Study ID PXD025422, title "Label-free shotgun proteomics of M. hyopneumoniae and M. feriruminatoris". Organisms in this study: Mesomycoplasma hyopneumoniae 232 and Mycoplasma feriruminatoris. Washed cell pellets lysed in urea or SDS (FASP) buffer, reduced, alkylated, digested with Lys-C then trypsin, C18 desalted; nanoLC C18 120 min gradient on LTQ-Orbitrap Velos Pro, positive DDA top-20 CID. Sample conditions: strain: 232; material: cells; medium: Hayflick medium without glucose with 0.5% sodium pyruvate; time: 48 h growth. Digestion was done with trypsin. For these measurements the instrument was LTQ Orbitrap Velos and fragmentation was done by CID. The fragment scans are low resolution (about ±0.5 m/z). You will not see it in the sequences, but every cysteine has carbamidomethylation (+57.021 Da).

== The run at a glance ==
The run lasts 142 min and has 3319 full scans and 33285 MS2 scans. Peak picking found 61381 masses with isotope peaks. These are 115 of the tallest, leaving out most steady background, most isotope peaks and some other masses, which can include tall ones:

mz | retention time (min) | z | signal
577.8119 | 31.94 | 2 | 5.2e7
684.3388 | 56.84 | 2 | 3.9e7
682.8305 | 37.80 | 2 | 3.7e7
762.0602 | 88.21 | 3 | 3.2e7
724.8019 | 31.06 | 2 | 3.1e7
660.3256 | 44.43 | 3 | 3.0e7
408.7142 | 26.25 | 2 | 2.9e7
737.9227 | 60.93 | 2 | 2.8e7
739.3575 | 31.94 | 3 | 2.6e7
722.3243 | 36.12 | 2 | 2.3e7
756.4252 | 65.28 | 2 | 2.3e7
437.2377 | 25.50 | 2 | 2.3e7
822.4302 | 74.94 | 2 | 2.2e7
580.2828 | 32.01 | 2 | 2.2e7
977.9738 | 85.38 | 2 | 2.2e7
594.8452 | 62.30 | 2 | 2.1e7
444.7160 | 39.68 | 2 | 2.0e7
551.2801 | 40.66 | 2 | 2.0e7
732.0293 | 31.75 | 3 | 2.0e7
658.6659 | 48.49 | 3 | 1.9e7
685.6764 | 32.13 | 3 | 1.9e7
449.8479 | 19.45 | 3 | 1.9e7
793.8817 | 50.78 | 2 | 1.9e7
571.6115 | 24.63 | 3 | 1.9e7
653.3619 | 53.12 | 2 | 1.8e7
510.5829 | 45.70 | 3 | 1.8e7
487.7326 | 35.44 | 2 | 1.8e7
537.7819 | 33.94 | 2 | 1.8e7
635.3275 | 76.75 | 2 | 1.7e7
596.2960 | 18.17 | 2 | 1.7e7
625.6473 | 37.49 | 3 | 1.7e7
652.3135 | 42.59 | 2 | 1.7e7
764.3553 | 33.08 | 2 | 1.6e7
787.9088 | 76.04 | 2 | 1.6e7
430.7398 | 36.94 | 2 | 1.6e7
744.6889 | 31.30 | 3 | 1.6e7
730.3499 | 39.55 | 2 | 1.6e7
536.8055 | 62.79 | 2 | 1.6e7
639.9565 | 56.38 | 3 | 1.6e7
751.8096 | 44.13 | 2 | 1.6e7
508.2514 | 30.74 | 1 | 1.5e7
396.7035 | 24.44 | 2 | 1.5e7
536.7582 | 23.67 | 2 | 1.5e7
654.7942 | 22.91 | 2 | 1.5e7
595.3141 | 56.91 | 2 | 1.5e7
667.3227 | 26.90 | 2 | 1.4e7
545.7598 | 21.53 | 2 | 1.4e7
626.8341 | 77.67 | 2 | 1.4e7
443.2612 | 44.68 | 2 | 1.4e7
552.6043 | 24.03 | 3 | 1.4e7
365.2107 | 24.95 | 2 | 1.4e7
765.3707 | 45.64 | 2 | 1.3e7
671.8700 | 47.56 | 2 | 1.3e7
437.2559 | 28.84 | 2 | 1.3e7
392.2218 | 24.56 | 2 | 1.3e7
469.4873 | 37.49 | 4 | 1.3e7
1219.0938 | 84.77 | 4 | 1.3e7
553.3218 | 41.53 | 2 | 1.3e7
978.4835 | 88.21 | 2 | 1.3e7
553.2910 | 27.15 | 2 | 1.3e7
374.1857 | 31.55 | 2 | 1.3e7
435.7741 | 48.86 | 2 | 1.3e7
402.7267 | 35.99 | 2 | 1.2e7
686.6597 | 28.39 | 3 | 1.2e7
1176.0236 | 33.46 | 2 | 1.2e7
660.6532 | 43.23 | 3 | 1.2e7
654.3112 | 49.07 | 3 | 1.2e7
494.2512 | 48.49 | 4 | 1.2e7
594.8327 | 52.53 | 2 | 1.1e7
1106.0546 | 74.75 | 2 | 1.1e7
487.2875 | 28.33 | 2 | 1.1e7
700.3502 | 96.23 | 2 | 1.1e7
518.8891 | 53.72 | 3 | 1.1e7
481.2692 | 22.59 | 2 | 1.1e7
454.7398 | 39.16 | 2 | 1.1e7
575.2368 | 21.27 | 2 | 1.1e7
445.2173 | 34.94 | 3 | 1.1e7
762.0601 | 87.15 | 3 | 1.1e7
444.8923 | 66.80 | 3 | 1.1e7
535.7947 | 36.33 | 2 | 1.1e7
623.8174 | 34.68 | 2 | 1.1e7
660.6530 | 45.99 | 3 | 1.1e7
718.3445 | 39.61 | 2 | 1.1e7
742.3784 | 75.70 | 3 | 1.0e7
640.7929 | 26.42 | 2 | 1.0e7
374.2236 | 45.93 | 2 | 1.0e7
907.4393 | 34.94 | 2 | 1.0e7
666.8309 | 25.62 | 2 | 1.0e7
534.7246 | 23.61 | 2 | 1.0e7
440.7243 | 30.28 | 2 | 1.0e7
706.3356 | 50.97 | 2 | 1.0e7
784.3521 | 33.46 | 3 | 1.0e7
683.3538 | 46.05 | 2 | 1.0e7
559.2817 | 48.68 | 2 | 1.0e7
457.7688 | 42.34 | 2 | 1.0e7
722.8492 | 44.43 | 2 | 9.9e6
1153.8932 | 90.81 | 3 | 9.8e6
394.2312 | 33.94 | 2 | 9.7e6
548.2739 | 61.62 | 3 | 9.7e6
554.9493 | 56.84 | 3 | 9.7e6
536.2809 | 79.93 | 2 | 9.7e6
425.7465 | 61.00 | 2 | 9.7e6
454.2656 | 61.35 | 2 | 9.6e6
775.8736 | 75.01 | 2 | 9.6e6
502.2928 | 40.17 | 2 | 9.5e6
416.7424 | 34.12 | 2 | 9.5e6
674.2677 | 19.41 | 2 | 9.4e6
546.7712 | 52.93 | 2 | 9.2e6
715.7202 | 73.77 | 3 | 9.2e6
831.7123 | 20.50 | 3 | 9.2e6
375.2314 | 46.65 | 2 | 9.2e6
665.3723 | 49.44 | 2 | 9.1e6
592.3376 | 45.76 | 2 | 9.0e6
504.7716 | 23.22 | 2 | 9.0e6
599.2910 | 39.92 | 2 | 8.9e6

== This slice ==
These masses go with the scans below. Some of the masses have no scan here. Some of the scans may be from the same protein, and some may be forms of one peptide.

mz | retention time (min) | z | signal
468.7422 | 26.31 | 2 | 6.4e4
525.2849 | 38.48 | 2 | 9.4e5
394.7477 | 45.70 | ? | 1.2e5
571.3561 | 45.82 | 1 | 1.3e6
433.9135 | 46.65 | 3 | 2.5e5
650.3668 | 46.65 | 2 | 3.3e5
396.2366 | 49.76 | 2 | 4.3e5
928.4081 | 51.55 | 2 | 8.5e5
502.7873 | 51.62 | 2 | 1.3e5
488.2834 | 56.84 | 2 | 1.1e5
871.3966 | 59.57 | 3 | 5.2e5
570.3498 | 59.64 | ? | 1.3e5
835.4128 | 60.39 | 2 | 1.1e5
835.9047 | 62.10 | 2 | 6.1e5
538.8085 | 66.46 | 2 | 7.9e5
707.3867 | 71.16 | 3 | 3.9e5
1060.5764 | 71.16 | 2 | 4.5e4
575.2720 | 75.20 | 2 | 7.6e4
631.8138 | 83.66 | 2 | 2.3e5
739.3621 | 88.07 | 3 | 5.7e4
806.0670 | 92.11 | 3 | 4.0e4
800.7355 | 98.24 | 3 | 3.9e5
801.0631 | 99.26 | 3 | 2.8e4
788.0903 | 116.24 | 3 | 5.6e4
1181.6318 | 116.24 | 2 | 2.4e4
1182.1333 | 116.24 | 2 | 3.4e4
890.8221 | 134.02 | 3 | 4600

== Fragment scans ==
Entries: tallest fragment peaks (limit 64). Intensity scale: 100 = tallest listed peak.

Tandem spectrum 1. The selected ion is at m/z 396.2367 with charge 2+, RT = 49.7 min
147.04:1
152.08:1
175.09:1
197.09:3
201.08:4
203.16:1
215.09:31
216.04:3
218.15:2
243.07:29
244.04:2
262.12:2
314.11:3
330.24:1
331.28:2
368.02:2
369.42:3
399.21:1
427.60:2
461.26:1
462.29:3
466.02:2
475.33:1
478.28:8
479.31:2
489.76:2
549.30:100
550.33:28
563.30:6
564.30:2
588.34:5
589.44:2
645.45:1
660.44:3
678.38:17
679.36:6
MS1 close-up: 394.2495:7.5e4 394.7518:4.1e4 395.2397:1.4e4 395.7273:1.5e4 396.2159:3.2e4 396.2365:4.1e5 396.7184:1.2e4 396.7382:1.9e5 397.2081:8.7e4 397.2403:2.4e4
Candidate: LEAFIAK
Confidence: very high, 99%
Other possibilities: nothing close
Protein: ABC transporter ATP binding protein (mhp171, Q601N1, Mesomycoplasma hyopneumoniae)
Interpreted peaks: 201.08 (y2-NH3); 215.09 (a2); 218.15 (y2); 243.07 (b2); 314.11 (b3); 331.28 (y3); 478.28 (y4); 479.31 (y4 iso1); 549.30 (y5); 550.33 (y5 iso1); 660.44 (y6-H2O); 678.38 (y6); 679.36 (y6 iso1)

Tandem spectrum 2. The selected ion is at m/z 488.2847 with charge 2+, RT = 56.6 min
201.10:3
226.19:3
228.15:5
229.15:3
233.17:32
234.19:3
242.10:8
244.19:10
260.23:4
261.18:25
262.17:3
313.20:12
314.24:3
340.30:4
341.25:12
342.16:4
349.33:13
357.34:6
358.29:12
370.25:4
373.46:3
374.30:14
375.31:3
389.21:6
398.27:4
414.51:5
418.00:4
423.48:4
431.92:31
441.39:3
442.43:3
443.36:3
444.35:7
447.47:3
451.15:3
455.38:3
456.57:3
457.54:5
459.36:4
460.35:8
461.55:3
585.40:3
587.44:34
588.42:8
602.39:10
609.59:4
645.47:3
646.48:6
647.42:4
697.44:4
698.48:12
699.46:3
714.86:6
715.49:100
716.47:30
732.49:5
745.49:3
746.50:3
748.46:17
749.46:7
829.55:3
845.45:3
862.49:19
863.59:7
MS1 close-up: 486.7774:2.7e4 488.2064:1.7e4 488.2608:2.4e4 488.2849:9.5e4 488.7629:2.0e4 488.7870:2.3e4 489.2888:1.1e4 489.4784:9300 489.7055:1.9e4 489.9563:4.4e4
Candidate: LFQNVNLK
Confidence: very high, 99%
Other possibilities: nothing close
Protein: ABC transporter ATP binding protein (mhp171, Q601N1, Mesomycoplasma hyopneumoniae)
Interpreted peaks: 233.17 (a2); 244.19 (b2-NH3); 260.23 (y2); 261.18 (b2); 357.34 (y3-NH3); 358.29 (y6²⁺); 374.30 (y3); 375.31 (y3 iso1); 389.21 (b3); 431.92 (y7²⁺); 455.38 (y4-H2O); 585.40 (b5-NH3); 587.44 (y5); 588.42 (y5 iso1); 602.39 (b5); 697.44 (y6-H2O); 698.48 (y6-NH3 or b6-H2O); 715.49 (y6); 829.55 (b7); 862.49 (y7); 863.59 (y7 iso1)

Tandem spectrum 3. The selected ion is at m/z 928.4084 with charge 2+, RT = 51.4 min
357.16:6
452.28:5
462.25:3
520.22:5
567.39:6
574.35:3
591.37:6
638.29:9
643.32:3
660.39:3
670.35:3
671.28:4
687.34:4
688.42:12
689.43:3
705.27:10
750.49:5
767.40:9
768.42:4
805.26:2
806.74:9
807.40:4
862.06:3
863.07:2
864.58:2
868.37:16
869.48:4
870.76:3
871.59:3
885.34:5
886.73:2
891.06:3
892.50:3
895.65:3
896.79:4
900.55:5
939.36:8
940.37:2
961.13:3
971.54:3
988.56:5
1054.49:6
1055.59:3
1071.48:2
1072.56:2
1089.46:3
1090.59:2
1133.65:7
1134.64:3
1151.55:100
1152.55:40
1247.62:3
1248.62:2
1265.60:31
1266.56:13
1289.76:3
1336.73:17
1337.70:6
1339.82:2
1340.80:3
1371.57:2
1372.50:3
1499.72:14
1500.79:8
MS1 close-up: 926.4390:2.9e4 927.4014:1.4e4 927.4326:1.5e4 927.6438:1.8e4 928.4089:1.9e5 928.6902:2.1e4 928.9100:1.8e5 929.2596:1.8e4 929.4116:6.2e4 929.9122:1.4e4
Candidate: DQIYANPDATEADYNR
Confidence: very high, 99%
Other possibilities: nothing close
Protein: ABC transporter ATP binding protein (mhp171, Q601N1, Mesomycoplasma hyopneumoniae)
Interpreted peaks: 357.16 (b3); 452.28 (y3); 520.22 (b4); 567.39 (y4); 574.35 (b5-NH3); 591.37 (b5); 638.29 (y5); 687.34 (b6-H2O); 688.42 (b6-NH3); 689.43 (b6-NH3 iso1); 705.27 (b6); 767.40 (y6); 768.42 (y6 iso1); 806.74 (y14²⁺); 868.37 (y7); 869.48 (y7 iso1); 900.55 (b8-NH3); 939.36 (y8); 940.37 (y8 iso1); 971.54 (b9-NH3); 988.56 (b9); 1054.49 (y9); 1055.59 (y9 iso1); 1071.48 (b10-H2O); 1072.56 (b10-NH3); 1089.46 (b10); 1090.59 (b10 iso1); 1133.65 (y10-H2O); 1151.55 (y10); 1152.55 (y10 iso1); 1247.62 (y11-H2O); 1265.60 (y11); 1266.56 (y11 iso1); 1289.76 (b12); 1336.73 (y12); 1337.70 (y12 iso1); 1499.72 (y13); 1500.79 (y13 iso1)

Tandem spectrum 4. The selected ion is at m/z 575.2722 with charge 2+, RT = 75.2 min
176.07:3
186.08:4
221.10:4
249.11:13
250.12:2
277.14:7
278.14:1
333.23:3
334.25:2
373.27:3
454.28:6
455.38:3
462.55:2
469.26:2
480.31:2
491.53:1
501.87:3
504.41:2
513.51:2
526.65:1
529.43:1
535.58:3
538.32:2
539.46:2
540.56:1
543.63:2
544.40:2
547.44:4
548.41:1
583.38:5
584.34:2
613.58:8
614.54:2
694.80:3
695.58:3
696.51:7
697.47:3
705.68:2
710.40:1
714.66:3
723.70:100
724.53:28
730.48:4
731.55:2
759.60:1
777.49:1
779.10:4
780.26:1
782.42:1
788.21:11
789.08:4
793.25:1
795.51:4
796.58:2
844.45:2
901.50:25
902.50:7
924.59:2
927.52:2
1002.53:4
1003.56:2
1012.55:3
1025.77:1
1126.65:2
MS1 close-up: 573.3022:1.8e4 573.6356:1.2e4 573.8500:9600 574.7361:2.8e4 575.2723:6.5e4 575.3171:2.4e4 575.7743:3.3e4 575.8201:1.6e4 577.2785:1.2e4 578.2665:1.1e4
Candidate: FTGNYSFWK
Confidence: very high, 99%
Other possibilities: nothing close
Protein: ABC transporter ATP binding protein (mhp171, Q601N1, Mesomycoplasma hyopneumoniae)
Interpreted peaks: 221.10 (a2); 249.11 (b2); 333.23 (y2); 480.31 (y3); 501.87 (y8²⁺); 583.38 (b5); 584.34 (b5 iso1); 730.48 (y5); 731.55 (y5 iso1); 844.45 (y6); 901.50 (y7); 902.50 (y7 iso1); 1002.53 (y8)

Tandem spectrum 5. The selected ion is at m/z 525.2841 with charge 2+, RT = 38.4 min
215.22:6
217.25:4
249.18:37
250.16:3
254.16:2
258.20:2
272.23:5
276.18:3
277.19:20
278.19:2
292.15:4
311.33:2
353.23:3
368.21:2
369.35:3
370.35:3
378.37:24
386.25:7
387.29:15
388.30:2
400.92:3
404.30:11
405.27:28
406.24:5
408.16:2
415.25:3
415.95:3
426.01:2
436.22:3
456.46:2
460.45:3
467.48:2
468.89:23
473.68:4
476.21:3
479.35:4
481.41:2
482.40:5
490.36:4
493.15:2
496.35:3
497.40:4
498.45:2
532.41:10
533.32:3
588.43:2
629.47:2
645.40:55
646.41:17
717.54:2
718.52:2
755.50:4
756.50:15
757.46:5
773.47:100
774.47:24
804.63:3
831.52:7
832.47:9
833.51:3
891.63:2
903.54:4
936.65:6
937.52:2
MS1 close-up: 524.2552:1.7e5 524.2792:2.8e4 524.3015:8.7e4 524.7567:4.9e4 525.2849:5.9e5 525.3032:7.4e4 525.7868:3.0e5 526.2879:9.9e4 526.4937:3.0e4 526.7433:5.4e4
Candidate: LYQIQQEK
Confidence: very high, 99%
Other possibilities: nothing close
Protein: ABC transporter ATP binding protein (mhp171, Q601N1, Mesomycoplasma hyopneumoniae)
Interpreted peaks: 249.18 (a2); 276.18 (y2); 277.19 (b2); 378.37 (y6-H2O²⁺); 386.25 (y3-H2O); 387.29 (b3-H2O or y6²⁺); 404.30 (y3); 405.27 (b3); 406.24 (b3 iso1); 468.89 (y7²⁺); 490.36 (a4); 532.41 (y4); 533.32 (y4 iso1); 645.40 (y5); 646.41 (b5); 755.50 (y6-H2O); 756.50 (b6-H2O); 773.47 (y6); 774.47 (b6); 903.54 (b7)

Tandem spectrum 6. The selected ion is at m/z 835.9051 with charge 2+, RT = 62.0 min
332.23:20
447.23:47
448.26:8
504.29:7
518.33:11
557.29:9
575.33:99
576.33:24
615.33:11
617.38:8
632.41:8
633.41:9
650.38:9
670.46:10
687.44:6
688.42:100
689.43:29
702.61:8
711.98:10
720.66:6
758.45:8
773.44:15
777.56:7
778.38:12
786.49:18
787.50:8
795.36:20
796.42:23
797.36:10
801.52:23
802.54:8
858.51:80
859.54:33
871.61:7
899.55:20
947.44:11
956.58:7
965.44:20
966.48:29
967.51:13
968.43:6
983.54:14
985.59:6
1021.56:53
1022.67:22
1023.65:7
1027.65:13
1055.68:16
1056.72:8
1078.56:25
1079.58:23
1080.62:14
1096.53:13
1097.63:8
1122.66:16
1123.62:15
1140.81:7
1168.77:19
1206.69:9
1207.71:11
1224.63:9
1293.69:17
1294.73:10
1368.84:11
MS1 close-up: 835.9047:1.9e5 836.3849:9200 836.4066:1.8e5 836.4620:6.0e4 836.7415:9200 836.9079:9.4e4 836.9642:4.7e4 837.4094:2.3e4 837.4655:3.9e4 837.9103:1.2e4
Candidate: FTEGNTYGIIGAN(deam)GAGK
Confidence: high, 95%
Other possibilities: nothing close
Protein: ABC transporter ATP binding protein (mhp171, Q601N1, Mesomycoplasma hyopneumoniae)
Interpreted peaks: 332.23 (y4); 447.23 (y5); 448.26 (y5 iso1); 518.33 (y6); 557.29 (y7-H2O); 575.33 (y7); 576.33 (y7 iso1); 650.38 (b6); 688.42 (y8); 689.43 (y8 iso1); 711.98 (y15²⁺); 795.36 (b7-H2O); 796.42 (b7-NH3); 797.36 (b7-NH3 iso1); 801.52 (y9); 802.54 (y9 iso1); 858.51 (y10); 859.54 (y10 iso1); 965.44 (b9-H2O); 966.48 (b9-NH3); 967.51 (b9-NH3 iso1); 983.54 (b9); 1021.56 (y11); 1022.67 (y11 iso1); 1078.56 (b10-H2O); 1096.53 (b10); 1097.63 (b10 iso1); 1122.66 (y12); 1206.69 (b12-H2O); 1224.63 (b12); 1293.69 (y14); 1294.73 (y14 iso1)

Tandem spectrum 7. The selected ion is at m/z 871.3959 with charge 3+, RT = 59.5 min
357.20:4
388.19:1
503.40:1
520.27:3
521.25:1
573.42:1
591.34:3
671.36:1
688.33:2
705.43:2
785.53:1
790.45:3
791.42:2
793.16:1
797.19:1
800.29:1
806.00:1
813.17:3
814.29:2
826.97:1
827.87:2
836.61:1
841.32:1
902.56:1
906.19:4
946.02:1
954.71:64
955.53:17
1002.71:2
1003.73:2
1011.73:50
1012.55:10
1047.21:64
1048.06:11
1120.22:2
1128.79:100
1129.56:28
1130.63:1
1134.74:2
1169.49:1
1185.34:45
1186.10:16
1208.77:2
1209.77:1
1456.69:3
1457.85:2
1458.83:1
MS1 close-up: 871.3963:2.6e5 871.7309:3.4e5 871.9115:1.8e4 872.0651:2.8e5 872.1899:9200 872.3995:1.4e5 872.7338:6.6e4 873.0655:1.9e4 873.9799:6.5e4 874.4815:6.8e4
Relative to scan 3, the neutral mass is about 756.36 Da heavier. Shared peaks include scan 3's b3, b4, b5 and b6. Moved by the same mass, divided by the ion's charge: that scan's y14²⁺ to 1185.34 (y21²⁺ here).
Candidate: DQIYANPDATEADYNRAGELEEK
Confidence: very high, 99%
Other possibilities: nothing close
Protein: ABC transporter ATP binding protein (mhp171, Q601N1, Mesomycoplasma hyopneumoniae)
Interpreted peaks: 357.20 (b3); 520.27 (b4); 521.25 (b4 iso1); 591.34 (b5); 688.33 (b6-NH3); 705.43 (b6); 790.45 (y21³⁺); 813.17 (y14²⁺); 906.19 (y16²⁺); 954.71 (y17²⁺); 1002.71 (y18-H2O²⁺); 1011.73 (y18²⁺); 1047.21 (y19²⁺); 1128.79 (y20²⁺); 1185.34 (y21²⁺)

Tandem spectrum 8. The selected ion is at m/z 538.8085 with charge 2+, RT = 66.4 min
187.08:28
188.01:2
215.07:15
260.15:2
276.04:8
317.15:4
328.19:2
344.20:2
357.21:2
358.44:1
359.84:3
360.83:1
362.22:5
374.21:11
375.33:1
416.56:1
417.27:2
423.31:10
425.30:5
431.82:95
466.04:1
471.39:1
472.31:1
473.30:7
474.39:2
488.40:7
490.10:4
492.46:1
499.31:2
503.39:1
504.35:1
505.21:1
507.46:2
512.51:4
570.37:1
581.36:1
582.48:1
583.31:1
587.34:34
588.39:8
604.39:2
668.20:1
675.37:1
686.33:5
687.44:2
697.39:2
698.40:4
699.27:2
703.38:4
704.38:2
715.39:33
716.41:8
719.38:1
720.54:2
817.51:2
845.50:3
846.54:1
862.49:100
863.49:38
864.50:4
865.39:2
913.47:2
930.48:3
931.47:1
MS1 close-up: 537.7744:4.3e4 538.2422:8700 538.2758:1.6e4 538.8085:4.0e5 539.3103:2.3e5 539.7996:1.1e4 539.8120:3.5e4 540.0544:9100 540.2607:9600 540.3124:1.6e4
Against scan 2, this peptide measures about 101.05 Da heavier. Shared peaks include that scan's y2, y3, y5, y6, y7 and y7²⁺. Moved by the same mass: scan 2's b2 to 362.22 (b3 here), b3 to 490.10 (b4 here), b5 to 703.38 (b6 here), b7 to 930.48 (b8 here).
Candidate: TLFQNVNLK
Confidence: very high, 99%
Other possibilities: nothing close
Protein: ABC transporter ATP binding protein (mhp171, Q601N1, Mesomycoplasma hyopneumoniae)
Interpreted peaks: 187.08 (a2); 215.07 (b2); 260.15 (y2); 362.22 (b3); 374.21 (y3); 375.33 (y3 iso1); 431.82 (y7²⁺); 488.40 (y8²⁺); 490.10 (b4); 587.34 (y5); 588.39 (y5 iso1); 686.33 (b6-NH3); 687.44 (b6-NH3 iso1); 698.40 (y6-NH3); 699.27 (y6-NH3 iso1); 703.38 (b6); 704.38 (b6 iso1); 715.39 (y6); 716.41 (y6 iso1); 845.50 (y7-NH3); 846.54 (y7-NH3 iso1); 862.49 (y7); 863.49 (y7 iso1); 913.47 (b8-NH3); 930.48 (b8); 931.47 (b8 iso1)

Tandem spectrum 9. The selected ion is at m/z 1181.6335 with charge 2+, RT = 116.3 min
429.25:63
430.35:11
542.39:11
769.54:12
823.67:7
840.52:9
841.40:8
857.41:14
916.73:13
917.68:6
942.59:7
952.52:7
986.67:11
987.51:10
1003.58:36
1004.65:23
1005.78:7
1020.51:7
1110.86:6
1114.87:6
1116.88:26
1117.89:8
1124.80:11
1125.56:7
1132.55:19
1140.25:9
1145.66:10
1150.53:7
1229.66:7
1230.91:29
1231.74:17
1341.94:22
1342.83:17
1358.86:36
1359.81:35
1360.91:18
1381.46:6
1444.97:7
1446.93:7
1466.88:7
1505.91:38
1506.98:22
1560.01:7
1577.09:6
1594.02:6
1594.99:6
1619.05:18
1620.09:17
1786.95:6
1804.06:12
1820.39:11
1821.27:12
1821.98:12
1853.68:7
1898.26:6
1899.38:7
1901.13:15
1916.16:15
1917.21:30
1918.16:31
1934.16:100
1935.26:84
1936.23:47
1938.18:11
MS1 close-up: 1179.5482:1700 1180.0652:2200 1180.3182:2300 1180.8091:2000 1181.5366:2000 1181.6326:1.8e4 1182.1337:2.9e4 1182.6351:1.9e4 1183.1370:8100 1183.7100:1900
Candidate: NPLTGNFLFQNISFNLLPGQK
Confidence: very high, 99%
Other possibilities: nothing close
Protein: ABC transporter ATP binding protein (mhp171, Q601N1, Mesomycoplasma hyopneumoniae)
Interpreted peaks: 429.25 (y4); 430.35 (y4 iso1); 542.39 (y5); 769.54 (y7); 840.52 (b8-NH3); 857.41 (b8); 916.73 (y8); 917.68 (y8 iso1); 986.67 (b9-H2O or y9-NH3); 1003.58 (y9); 1114.87 (b10-H2O); 1116.88 (y10); 1117.89 (y10 iso1); 1124.80 (y20²⁺); 1132.55 (b10); 1229.66 (b11-NH3); 1230.91 (y11); 1231.74 (y11 iso1); 1341.94 (b12-H2O or y12-NH3); 1358.86 (y12); 1446.93 (b13); 1505.91 (y13); 1506.98 (y13 iso1); 1594.02 (b14); 1594.99 (b14 iso1); 1619.05 (y14); 1620.09 (y14 iso1); 1804.06 (b16-NH3); 1916.16 (b17-H2O); 1934.16 (b17); 1935.26 (b17 iso1)

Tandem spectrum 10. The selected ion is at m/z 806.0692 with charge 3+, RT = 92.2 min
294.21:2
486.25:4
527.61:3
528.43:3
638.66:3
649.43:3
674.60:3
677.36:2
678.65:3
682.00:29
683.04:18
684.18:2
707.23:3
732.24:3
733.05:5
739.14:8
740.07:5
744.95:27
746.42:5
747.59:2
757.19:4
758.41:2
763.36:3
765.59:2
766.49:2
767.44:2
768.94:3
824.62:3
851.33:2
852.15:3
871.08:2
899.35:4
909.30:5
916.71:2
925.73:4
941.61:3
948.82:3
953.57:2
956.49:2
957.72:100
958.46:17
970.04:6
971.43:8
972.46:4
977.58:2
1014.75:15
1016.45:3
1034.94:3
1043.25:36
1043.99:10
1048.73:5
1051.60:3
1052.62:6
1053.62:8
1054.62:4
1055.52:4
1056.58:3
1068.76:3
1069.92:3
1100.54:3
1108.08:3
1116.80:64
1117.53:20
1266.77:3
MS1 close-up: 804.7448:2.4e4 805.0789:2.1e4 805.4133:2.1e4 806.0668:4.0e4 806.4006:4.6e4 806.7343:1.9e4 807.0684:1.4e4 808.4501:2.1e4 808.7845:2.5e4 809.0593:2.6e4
Candidate: ALFGNPDILIM(ox)DEPTNHLDFK
Confidence: very high, 99%
Other possibilities: nothing close
Protein: ABC transporter ATP binding protein (mhp171, Q601N1, Mesomycoplasma hyopneumoniae)
Interpreted peaks: 294.21 (y2); 682.00 (y11²⁺); 739.14 (y19-NH3³⁺ or y19-H2O³⁺); 744.95 (y19³⁺); 941.61 (b9); 953.57 (y8-H2O); 957.72 (y16²⁺); 971.43 (y8); 972.46 (y8 iso1); 1014.75 (y17²⁺); 1043.25 (y18²⁺); 1100.54 (y9); 1116.80 (y19²⁺)

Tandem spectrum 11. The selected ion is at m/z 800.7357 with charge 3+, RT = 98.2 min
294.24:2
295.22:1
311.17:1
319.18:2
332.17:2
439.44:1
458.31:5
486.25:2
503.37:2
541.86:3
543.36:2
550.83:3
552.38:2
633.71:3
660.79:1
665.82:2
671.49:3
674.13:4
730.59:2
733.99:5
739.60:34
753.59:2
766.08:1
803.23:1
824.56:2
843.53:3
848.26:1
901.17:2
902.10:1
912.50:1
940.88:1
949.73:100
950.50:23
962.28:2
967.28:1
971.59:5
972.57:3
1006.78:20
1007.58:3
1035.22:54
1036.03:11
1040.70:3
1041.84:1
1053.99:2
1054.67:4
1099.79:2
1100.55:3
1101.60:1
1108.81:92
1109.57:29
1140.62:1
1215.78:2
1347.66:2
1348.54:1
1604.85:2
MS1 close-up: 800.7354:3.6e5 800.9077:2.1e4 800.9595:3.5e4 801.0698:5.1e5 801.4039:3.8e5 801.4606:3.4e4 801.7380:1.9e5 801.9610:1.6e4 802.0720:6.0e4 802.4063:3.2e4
Relative to scan 10, the neutral mass is about 16.00 Da lighter. Recurring here: scan 10's y2, y8 and y9. Shifted by that mass, divided by the ion's charge: scan 10's y11²⁺ to 674.13, y16²⁺ to 949.73, y17²⁺ to 1006.78, y18²⁺ to 1035.22, y19²⁺ to 1108.81.
Candidate: ALFGNPDILIMDEPTNHLDFK
Confidence: very high, 99%
Other possibilities: nothing close
Protein: ABC transporter ATP binding protein (mhp171, Q601N1, Mesomycoplasma hyopneumoniae)
Interpreted peaks: 294.24 (y2); 503.37 (b5); 550.83 (y9²⁺); 633.71 (y16³⁺); 671.49 (y17³⁺); 674.13 (y11²⁺); 730.59 (y12²⁺); 739.60 (y19³⁺); 843.53 (y14²⁺); 949.73 (y16²⁺); 971.59 (y8); 972.57 (y8 iso1); 1006.78 (y17²⁺); 1035.22 (y18²⁺); 1053.99 (b19²⁺); 1054.67 (b10); 1100.55 (y9); 1101.60 (y9 iso1); 1108.81 (y19²⁺)

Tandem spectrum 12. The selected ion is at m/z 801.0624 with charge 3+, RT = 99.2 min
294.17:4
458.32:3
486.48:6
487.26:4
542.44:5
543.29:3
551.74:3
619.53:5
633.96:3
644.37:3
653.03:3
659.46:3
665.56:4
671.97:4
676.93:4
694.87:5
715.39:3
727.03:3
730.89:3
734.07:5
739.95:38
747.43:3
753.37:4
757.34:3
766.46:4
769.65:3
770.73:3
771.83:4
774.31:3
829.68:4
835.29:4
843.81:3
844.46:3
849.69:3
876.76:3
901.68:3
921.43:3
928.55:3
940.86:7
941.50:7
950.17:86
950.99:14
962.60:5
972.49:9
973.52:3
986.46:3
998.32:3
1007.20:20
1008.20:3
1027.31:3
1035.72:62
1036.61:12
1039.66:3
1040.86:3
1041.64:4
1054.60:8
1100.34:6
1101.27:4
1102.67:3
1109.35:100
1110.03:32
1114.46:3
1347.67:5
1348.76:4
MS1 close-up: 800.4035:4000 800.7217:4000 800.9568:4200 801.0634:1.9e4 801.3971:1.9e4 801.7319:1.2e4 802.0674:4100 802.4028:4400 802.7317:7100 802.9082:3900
Against scan 11, the neutral mass is about 0.98 Da heavier. The peaks in common include scan 11's b10, y2, y12²⁺, y16²⁺, y17²⁺, y18²⁺ and y19³⁺.
Candidate: ALFGNPDILIMDEPTN(deam)HLDFK
Confidence: high, 95%
Other possibilities: nothing close
Protein: ABC transporter ATP binding protein (mhp171, Q601N1, Mesomycoplasma hyopneumoniae)
Interpreted peaks: 294.17 (y2); 659.46 (y5); 715.39 (b7); 730.89 (y12²⁺); 739.95 (y19³⁺); 757.34 (y6-NH3); 774.31 (y6); 901.68 (y15²⁺); 941.50 (b9); 950.17 (y16²⁺); 972.49 (y8); 973.52 (y8 iso1); 1007.20 (y17²⁺); 1035.72 (y18²⁺); 1054.60 (b10); 1109.35 (y19²⁺); 1347.67 (y11); 1348.76 (y11 iso1)

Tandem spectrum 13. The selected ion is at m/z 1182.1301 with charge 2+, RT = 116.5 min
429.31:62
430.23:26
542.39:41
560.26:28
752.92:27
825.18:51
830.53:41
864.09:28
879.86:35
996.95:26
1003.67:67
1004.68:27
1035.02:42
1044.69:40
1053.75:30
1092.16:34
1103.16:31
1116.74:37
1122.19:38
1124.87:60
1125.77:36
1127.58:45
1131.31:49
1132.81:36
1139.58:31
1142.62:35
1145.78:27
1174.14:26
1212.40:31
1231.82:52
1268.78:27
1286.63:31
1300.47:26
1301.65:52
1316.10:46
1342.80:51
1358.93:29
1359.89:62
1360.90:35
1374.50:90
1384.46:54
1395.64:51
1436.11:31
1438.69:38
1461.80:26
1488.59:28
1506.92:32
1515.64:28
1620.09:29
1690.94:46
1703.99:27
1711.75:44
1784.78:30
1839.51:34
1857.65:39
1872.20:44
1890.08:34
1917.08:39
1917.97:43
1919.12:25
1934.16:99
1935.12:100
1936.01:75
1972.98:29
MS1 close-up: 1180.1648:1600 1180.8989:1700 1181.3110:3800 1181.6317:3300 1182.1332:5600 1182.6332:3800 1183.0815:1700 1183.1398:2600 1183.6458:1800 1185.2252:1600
Compared with scan 9, the neutral mass is about 0.99 Da heavier. Shared peaks include that scan's b10, y4, y5, y9 and y10.
Candidate: NPLTGNFLFQN(deam)ISFNLLPGQK
Confidence: high, 85%
Other possibilities: nothing close
Protein: ABC transporter ATP binding protein (mhp171, Q601N1, Mesomycoplasma hyopneumoniae)
Interpreted peaks: 429.31 (y4); 542.39 (y5); 1003.67 (y9); 1116.74 (y10); 1132.81 (b10); 1231.82 (y11); 1342.80 (b12-H2O or y12-NH3); 1359.89 (y12); 1360.90 (y12 iso1); 1506.92 (y13); 1620.09 (y14); 1690.94 (b15-H2O); 1917.08 (b17-H2O); 1917.97 (b17-H2O iso1)

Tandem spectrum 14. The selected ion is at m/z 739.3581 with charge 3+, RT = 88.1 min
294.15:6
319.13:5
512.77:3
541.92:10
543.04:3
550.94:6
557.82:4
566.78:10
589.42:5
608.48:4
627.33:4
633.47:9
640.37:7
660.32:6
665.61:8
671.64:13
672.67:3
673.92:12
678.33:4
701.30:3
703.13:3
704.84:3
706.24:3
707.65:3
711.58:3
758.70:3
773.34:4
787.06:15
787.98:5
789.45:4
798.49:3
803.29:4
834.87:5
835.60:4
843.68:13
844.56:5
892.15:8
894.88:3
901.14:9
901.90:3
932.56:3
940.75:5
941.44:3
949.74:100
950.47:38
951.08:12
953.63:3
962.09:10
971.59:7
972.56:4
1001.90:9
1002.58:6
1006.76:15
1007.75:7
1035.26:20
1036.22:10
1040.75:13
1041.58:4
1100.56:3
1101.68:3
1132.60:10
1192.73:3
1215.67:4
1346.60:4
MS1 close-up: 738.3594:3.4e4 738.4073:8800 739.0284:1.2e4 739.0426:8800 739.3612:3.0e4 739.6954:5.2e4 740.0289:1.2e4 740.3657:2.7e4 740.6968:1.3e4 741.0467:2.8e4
Against scan 11, the neutral mass is about 184.13 Da lighter. The peaks in common include scan 11's y9, y9²⁺, y11²⁺, y14²⁺, y16²⁺, y16³⁺, y17²⁺ and y18²⁺. Shifted by that mass, divided by the ion's charge: scan 11's b5 to 319.13 (b3 here), b19²⁺ to 962.09 (b17²⁺ here).
Candidate: FGNPDILIMDEPTNHLDFK
Confidence: very high, 99%
Other possibilities: nothing close
Protein: ABC transporter ATP binding protein (mhp171, Q601N1, Mesomycoplasma hyopneumoniae)
Interpreted peaks: 294.15 (y2); 319.13 (b3); 541.92 (y9-H2O²⁺); 550.94 (y9²⁺); 608.48 (y10²⁺); 627.33 (b6-NH3); 633.47 (y16³⁺); 671.64 (y17³⁺ or b12²⁺); 673.92 (y11²⁺); 773.34 (y6); 787.06 (y13²⁺); 843.68 (y14²⁺); 892.15 (y15-H2O²⁺); 901.14 (y15²⁺); 949.74 (y16²⁺); 962.09 (b17²⁺); 971.59 (y8); 972.56 (y8 iso1); 1006.76 (y17²⁺); 1035.26 (y18²⁺); 1100.56 (y9); 1215.67 (y10); 1346.60 (y11)

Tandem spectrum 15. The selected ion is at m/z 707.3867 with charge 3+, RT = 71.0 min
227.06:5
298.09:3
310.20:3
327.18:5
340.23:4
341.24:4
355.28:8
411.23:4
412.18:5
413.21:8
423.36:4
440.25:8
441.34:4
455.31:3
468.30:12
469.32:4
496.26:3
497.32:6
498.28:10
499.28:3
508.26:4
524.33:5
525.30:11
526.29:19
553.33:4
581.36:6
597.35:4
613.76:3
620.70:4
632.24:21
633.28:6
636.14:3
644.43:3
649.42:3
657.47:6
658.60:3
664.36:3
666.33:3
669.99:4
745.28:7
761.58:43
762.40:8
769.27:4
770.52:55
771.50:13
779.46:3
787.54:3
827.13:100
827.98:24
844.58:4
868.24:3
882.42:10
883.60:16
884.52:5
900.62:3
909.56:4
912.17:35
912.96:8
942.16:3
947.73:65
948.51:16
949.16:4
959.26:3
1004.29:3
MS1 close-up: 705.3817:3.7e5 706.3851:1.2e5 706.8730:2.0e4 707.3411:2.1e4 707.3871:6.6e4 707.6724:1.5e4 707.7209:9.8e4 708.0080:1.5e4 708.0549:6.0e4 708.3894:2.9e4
Candidate: ILAGLIEPSSGSIHISQNQR
Confidence: very high, 98%
Other possibilities: nothing close
Protein: ABC transporter ATP binding protein (mhp171, Q601N1, Mesomycoplasma hyopneumoniae)
Interpreted peaks: 227.06 (b2); 298.09 (b3); 355.28 (b4); 468.30 (b5); 469.32 (b5 iso1); 498.28 (y8²⁺); 581.36 (b6); 613.76 (y11²⁺); 632.24 (y5); 633.28 (y5 iso1); 657.47 (y12²⁺); 745.28 (y6); 761.58 (y14-H2O²⁺); 770.52 (y14²⁺); 827.13 (y15²⁺); 882.42 (y7); 883.60 (y16²⁺); 909.56 (b18²⁺); 912.17 (y17²⁺); 947.73 (y18²⁺)

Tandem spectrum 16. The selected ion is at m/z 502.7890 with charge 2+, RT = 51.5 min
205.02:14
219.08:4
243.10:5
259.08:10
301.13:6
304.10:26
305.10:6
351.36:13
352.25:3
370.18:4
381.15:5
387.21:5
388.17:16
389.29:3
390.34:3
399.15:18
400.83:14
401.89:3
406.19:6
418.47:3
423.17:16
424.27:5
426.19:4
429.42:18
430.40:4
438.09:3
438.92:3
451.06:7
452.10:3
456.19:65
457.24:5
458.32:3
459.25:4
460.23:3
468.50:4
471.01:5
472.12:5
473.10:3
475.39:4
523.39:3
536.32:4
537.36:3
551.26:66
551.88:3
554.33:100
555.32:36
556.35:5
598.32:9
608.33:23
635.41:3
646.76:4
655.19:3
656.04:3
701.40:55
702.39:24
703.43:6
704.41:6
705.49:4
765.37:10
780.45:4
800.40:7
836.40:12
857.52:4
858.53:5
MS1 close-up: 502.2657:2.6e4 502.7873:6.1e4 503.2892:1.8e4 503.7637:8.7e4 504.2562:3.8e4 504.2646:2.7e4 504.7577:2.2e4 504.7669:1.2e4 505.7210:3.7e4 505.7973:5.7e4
Candidate: FGVFPRPGK
Confidence: very high, 99%
Other possibilities: nothing close
Protein: ABC transporter ATP binding protein (mhp171, Q601N1, Mesomycoplasma hyopneumoniae)
Interpreted peaks: 205.02 (b2); 301.13 (y3); 304.10 (b3); 351.36 (y6²⁺); 400.83 (y7²⁺); 423.17 (a4); 429.42 (y8²⁺); 536.32 (y5-H2O); 554.33 (y5); 555.32 (y5 iso1); 701.40 (y6); 702.39 (y6 iso1); 704.41 (b6); 800.40 (y7); 857.52 (y8); 858.53 (b8)

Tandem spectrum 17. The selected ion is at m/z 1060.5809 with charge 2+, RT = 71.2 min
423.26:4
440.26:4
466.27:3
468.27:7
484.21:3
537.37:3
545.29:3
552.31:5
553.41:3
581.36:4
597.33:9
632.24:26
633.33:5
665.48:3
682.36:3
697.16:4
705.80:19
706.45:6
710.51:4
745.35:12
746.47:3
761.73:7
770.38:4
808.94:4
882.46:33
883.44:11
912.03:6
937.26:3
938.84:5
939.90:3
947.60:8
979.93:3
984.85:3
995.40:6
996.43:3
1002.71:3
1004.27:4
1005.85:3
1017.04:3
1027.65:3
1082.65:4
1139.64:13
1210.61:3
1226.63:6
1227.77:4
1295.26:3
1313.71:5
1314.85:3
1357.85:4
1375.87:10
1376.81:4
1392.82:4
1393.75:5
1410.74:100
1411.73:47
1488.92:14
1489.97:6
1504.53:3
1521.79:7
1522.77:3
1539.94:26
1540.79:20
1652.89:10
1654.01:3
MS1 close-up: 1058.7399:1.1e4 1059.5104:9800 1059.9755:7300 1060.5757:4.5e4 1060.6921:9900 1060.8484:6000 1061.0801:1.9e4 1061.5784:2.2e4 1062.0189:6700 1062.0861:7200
The same neutral mass as scan 15, in a different charge state and at about the same time. The peaks in common include that scan's b5, b6, y5, y6, y7, y14²⁺, y17²⁺ and y18²⁺.
Candidate: ILAGLIEPSSGSIHISQNQR
Confidence: very high, 99%
Other possibilities: nothing close
Protein: ABC transporter ATP binding protein (mhp171, Q601N1, Mesomycoplasma hyopneumoniae)
Interpreted peaks: 440.26 (a5); 468.27 (b5); 545.29 (y4); 581.36 (b6); 632.24 (y5); 633.33 (y5 iso1); 682.36 (a7); 705.80 (y13²⁺); 710.51 (b7); 745.35 (y6); 746.47 (y6 iso1); 770.38 (y14²⁺); 882.46 (y7); 883.44 (y7 iso1); 912.03 (y17²⁺); 947.60 (y18²⁺); 1004.27 (y19²⁺); 1082.65 (y9); 1139.64 (y10); 1226.63 (y11); 1227.77 (y11 iso1); 1313.71 (y12); 1314.85 (y12 iso1); 1357.85 (b14-H2O); 1375.87 (b14); 1376.81 (b14 iso1); 1392.82 (y13-H2O); 1393.75 (y13-NH3); 1410.74 (y13); 1411.73 (y13 iso1); 1488.92 (b15); 1489.97 (b15 iso1); 1521.79 (y14-H2O); 1539.94 (y14); 1540.79 (y14 iso1); 1652.89 (y15); 1654.01 (y15 iso1)

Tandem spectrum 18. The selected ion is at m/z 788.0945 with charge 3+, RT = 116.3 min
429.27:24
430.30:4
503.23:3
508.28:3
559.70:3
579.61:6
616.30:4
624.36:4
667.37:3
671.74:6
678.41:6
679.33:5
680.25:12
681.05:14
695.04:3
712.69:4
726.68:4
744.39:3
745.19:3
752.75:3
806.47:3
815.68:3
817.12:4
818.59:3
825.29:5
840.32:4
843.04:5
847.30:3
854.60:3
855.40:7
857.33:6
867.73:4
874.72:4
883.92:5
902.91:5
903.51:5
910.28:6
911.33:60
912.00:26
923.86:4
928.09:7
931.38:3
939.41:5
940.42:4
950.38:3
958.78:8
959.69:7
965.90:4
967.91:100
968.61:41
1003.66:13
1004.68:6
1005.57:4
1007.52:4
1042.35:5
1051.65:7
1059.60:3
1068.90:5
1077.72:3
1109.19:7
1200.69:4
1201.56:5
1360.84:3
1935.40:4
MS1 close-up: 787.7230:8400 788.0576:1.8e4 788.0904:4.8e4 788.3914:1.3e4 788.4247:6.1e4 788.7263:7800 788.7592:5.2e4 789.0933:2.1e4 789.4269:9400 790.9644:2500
The same neutral mass as scan 9, at another charge and at about the same time. The peaks in common include scan 9's b8, y4 and y9.
Candidate: NPLTGNFLFQNISFNLLPGQK
Confidence: high, 90%
Other possibilities: nothing close
Protein: ABC transporter ATP binding protein (mhp171, Q601N1, Mesomycoplasma hyopneumoniae)
Interpreted peaks: 429.27 (y4); 430.30 (y4 iso1); 680.25 (y12²⁺ or b12²⁺); 744.39 (b7); 854.60 (b15²⁺); 857.33 (b8); 911.33 (b16²⁺); 967.91 (b17²⁺); 968.61 (y17²⁺); 1003.66 (y9)

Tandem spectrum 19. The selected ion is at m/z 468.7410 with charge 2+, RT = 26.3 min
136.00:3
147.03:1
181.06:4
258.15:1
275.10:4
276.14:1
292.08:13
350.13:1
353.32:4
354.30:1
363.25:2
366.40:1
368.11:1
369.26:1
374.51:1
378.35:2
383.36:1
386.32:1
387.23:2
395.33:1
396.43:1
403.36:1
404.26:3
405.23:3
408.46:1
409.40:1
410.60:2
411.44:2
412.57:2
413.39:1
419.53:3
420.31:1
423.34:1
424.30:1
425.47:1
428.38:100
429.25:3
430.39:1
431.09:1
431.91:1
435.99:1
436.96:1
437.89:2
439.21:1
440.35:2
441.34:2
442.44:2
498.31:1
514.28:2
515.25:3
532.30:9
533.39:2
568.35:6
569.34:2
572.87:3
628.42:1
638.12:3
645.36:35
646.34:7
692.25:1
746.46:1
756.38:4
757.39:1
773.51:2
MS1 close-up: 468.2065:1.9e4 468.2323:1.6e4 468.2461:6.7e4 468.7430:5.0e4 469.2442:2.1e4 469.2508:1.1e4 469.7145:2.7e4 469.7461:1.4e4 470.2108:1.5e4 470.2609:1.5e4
Relative to scan 5, the neutral mass is about 113.09 Da lighter. Shared peaks include scan 5's y3, y4 and y5. Shifted by that mass: scan 5's b3 to 292.08 (b2 here).
Candidate: YQIQQEK
Confidence: very high, 99%
Other possibilities: nothing close
Protein: ABC transporter ATP binding protein (mhp171, Q601N1, Mesomycoplasma hyopneumoniae)
Interpreted peaks: 275.10 (b2-NH3); 292.08 (b2); 404.26 (y3); 405.23 (b3); 514.28 (y4-H2O); 532.30 (y4); 533.39 (y4 iso1); 645.36 (y5); 646.34 (y5 iso1); 756.38 (y6-NH3); 757.39 (y6-NH3 iso1)

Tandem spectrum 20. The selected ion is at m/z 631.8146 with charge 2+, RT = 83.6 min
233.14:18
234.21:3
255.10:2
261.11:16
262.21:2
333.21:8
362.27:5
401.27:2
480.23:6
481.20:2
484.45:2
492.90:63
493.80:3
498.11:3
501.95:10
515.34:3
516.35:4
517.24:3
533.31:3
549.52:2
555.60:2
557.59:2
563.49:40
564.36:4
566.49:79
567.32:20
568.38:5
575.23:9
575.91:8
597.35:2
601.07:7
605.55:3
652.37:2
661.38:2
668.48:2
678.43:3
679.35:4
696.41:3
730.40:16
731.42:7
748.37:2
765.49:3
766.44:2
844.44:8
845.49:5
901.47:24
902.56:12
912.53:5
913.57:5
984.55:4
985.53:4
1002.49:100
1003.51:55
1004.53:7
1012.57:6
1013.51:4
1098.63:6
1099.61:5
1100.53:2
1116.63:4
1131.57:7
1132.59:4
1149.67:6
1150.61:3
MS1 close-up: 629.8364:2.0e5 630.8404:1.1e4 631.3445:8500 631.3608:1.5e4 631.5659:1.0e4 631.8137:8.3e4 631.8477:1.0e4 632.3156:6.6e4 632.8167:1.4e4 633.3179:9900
Against scan 4, the neutral mass is about 113.08 Da heavier. The peaks in common include that scan's y2, y3, y5, y6, y7, y8 and y8²⁺. Moved by the same mass: that scan's b2 to 362.27 (b3 here), b5 to 696.41 (b6 here).
Candidate: IFTGNYSFWK
Confidence: very high, 99%
Other possibilities: nothing close
Protein: ABC transporter ATP binding protein (mhp171, Q601N1, Mesomycoplasma hyopneumoniae)
Interpreted peaks: 233.14 (a2); 261.11 (b2); 333.21 (y2); 362.27 (b3); 401.27 (b4-H2O); 480.23 (y3); 481.20 (y3 iso1); 492.90 (y8-H2O²⁺); 501.95 (y8²⁺); 515.34 (b5-H2O); 516.35 (b5-NH3); 533.31 (b5); 566.49 (y9-H2O²⁺); 567.32 (y4); 568.38 (y4 iso1); 575.23 (y9²⁺); 678.43 (b6-H2O); 679.35 (b6-NH3); 696.41 (b6); 730.40 (y5); 731.42 (y5 iso1); 765.49 (b7-H2O); 844.44 (y6); 901.47 (y7); 902.56 (y7 iso1); 912.53 (b8-H2O); 984.55 (y8-H2O); 985.53 (y8-NH3); 1002.49 (y8); 1003.51 (y8 iso1); 1098.63 (b9-H2O); 1116.63 (b9); 1131.57 (y9-H2O); 1149.67 (y9); 1150.61 (y9 iso1)

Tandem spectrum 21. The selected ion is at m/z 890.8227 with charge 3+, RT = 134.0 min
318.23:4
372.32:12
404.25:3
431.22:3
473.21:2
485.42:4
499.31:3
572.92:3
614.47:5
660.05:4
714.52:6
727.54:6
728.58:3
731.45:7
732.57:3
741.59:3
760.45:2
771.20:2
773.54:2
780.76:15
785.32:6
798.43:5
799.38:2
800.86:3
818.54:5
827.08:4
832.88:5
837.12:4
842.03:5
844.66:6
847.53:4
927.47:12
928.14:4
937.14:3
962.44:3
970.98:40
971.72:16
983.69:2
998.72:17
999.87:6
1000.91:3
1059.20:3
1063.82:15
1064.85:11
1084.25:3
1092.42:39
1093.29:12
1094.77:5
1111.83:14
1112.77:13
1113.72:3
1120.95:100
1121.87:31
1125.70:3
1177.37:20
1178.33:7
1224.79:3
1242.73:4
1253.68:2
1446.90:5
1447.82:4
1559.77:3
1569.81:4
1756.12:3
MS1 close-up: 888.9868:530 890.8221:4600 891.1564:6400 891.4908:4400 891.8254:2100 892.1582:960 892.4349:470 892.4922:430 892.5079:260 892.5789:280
Candidate: FGLLGGWSAENDAQILLSALEIPKK
Confidence: very high, 99%
Other possibilities: nothing close
Protein: ABC transporter ATP binding protein (mhp171, Q601N1, Mesomycoplasma hyopneumoniae)
Interpreted peaks: 318.23 (b3); 372.32 (y3); 431.22 (b4); 485.42 (y4); 614.47 (y5); 660.05 (b13²⁺); 727.54 (y6); 728.58 (y6 iso1); 731.45 (b7); 732.57 (b7 iso1); 780.76 (b15²⁺); 798.43 (y7); 799.38 (y7 iso1); 827.08 (y15²⁺); 837.12 (b16²⁺); 927.47 (y17²⁺); 928.14 (b18-H2O²⁺); 937.14 (b18²⁺); 970.98 (y18²⁺); 998.72 (y9); 999.87 (y9 iso1); 1063.82 (y19²⁺); 1092.42 (y20²⁺); 1094.77 (y10-NH3); 1111.83 (y10); 1120.95 (y21²⁺); 1177.37 (y22²⁺); 1559.77 (b15)

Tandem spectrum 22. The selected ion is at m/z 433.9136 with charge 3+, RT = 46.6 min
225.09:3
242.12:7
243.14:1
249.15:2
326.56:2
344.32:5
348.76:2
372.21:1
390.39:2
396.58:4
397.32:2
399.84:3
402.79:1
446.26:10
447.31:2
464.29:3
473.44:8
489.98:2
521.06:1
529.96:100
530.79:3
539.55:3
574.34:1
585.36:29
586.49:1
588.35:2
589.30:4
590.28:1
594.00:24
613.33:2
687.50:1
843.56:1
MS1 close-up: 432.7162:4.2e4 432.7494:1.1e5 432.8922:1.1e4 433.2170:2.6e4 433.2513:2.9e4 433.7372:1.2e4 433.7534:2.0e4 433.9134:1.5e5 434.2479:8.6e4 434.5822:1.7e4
Candidate: IQLEEIKPSSR
Confidence: very high, 99%
Other possibilities: nothing close
Protein: ABC transporter ATP binding protein (mhp171, Q601N1, Mesomycoplasma hyopneumoniae)
Interpreted peaks: 225.09 (b2-NH3); 242.12 (b2); 344.32 (y6²⁺); 399.84 (y7-H2O²⁺); 446.26 (y4); 447.31 (y4 iso1); 464.29 (y8-H2O²⁺); 473.44 (y8²⁺); 529.96 (y9²⁺); 574.34 (y5); 594.00 (y10²⁺); 613.33 (b5)

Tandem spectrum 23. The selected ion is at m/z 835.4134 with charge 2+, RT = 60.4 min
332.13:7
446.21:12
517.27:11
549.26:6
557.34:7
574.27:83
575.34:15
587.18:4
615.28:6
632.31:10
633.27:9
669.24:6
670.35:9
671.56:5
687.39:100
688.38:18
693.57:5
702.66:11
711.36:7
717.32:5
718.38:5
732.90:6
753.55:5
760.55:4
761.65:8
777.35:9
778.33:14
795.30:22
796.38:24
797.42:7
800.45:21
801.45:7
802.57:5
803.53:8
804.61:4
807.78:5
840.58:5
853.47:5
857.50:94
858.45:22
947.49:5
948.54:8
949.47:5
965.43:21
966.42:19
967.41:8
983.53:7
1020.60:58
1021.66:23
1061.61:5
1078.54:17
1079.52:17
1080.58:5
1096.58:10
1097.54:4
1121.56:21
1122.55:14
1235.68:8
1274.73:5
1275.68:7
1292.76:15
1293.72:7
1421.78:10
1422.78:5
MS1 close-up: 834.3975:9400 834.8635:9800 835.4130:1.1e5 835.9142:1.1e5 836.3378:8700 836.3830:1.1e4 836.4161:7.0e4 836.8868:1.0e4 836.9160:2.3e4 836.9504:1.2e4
Compared with scan 6, the neutral mass is about 0.98 Da lighter. The peaks in common include scan 6's b9, b10 and y4.
Candidate: FTEGNTYGIIGANGAGK
Confidence: very high, 99%
Other possibilities: nothing close
Protein: ABC transporter ATP binding protein (mhp171, Q601N1, Mesomycoplasma hyopneumoniae)
Interpreted peaks: 332.13 (y4); 446.21 (y5); 517.27 (y6); 549.26 (b5); 557.34 (y7-NH3); 574.27 (y7); 575.34 (y7 iso1); 632.31 (b6-H2O); 670.35 (y8-NH3); 687.39 (y8); 688.38 (y8 iso1); 711.36 (y15²⁺); 795.30 (b7-H2O); 796.38 (b7-NH3); 797.42 (b7-NH3 iso1); 800.45 (y9); 801.45 (y9 iso1); 853.47 (b8-NH3); 857.50 (y10); 858.45 (y10 iso1); 965.43 (b9-H2O); 983.53 (b9); 1020.60 (y11); 1021.66 (y11 iso1); 1078.54 (b10-H2O); 1096.58 (b10); 1097.54 (b10 iso1); 1121.56 (y12); 1122.55 (y12 iso1); 1235.68 (y13); 1274.73 (y14-H2O); 1275.68 (y14-NH3); 1292.76 (y14); 1293.72 (y14 iso1); 1421.78 (y15); 1422.78 (y15 iso1)

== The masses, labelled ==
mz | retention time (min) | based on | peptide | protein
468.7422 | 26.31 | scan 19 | YQIQQEK | mhp171
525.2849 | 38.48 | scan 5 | LYQIQQEK | mhp171
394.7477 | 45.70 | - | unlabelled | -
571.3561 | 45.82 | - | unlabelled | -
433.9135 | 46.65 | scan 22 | IQLEEIKPSSR | mhp171
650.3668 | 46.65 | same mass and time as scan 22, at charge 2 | IQLEEIKPSSR | mhp171
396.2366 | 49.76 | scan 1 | LEAFIAK | mhp171
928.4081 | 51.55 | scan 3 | DQIYANPDATEADYNR | mhp171
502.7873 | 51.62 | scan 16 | FGVFPRPGK | mhp171
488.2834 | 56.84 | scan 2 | LFQNVNLK | mhp171
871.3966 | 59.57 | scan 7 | DQIYANPDATEADYNRAGELEEK | mhp171
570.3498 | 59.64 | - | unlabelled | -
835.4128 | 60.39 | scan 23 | FTEGNTYGIIGANGAGK | mhp171
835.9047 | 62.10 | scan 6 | FTEGNTYGIIGAN(deam)GAGK | mhp171
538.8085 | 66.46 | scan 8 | TLFQNVNLK | mhp171
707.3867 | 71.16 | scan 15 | ILAGLIEPSSGSIHISQNQR | mhp171
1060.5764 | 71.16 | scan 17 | ILAGLIEPSSGSIHISQNQR | mhp171
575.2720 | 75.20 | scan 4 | FTGNYSFWK | mhp171
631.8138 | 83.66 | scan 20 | IFTGNYSFWK | mhp171
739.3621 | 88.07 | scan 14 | FGNPDILIMDEPTNHLDFK | mhp171
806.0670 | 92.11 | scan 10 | ALFGNPDILIM(ox)DEPTNHLDFK | mhp171
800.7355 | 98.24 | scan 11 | ALFGNPDILIMDEPTNHLDFK | mhp171
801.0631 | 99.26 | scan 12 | ALFGNPDILIMDEPTN(deam)HLDFK | mhp171
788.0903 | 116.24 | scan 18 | NPLTGNFLFQNISFNLLPGQK | mhp171
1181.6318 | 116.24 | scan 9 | NPLTGNFLFQNISFNLLPGQK | mhp171
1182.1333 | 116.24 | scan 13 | NPLTGNFLFQN(deam)ISFNLLPGQK | mhp171
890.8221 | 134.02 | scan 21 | FGLLGGWSAENDAQILLSALEIPKK | mhp171

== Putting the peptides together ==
- Scans 1, 2, 3, 4, 5, 6, 7, 8, 9, 10, 11, 12, 13, 14, 15, 16, 17, 18, 19, 20, 21, 22 and 23: 17 peptides of ABC transporter ATP binding protein (mhp171, Q601N1, Mesomycoplasma hyopneumoniae). These scans cover residues 15-40, 46-65, 92-147, 169-189, 232-241, 265-271, 292-302, 309-317 and 329-349 of its 538 residues.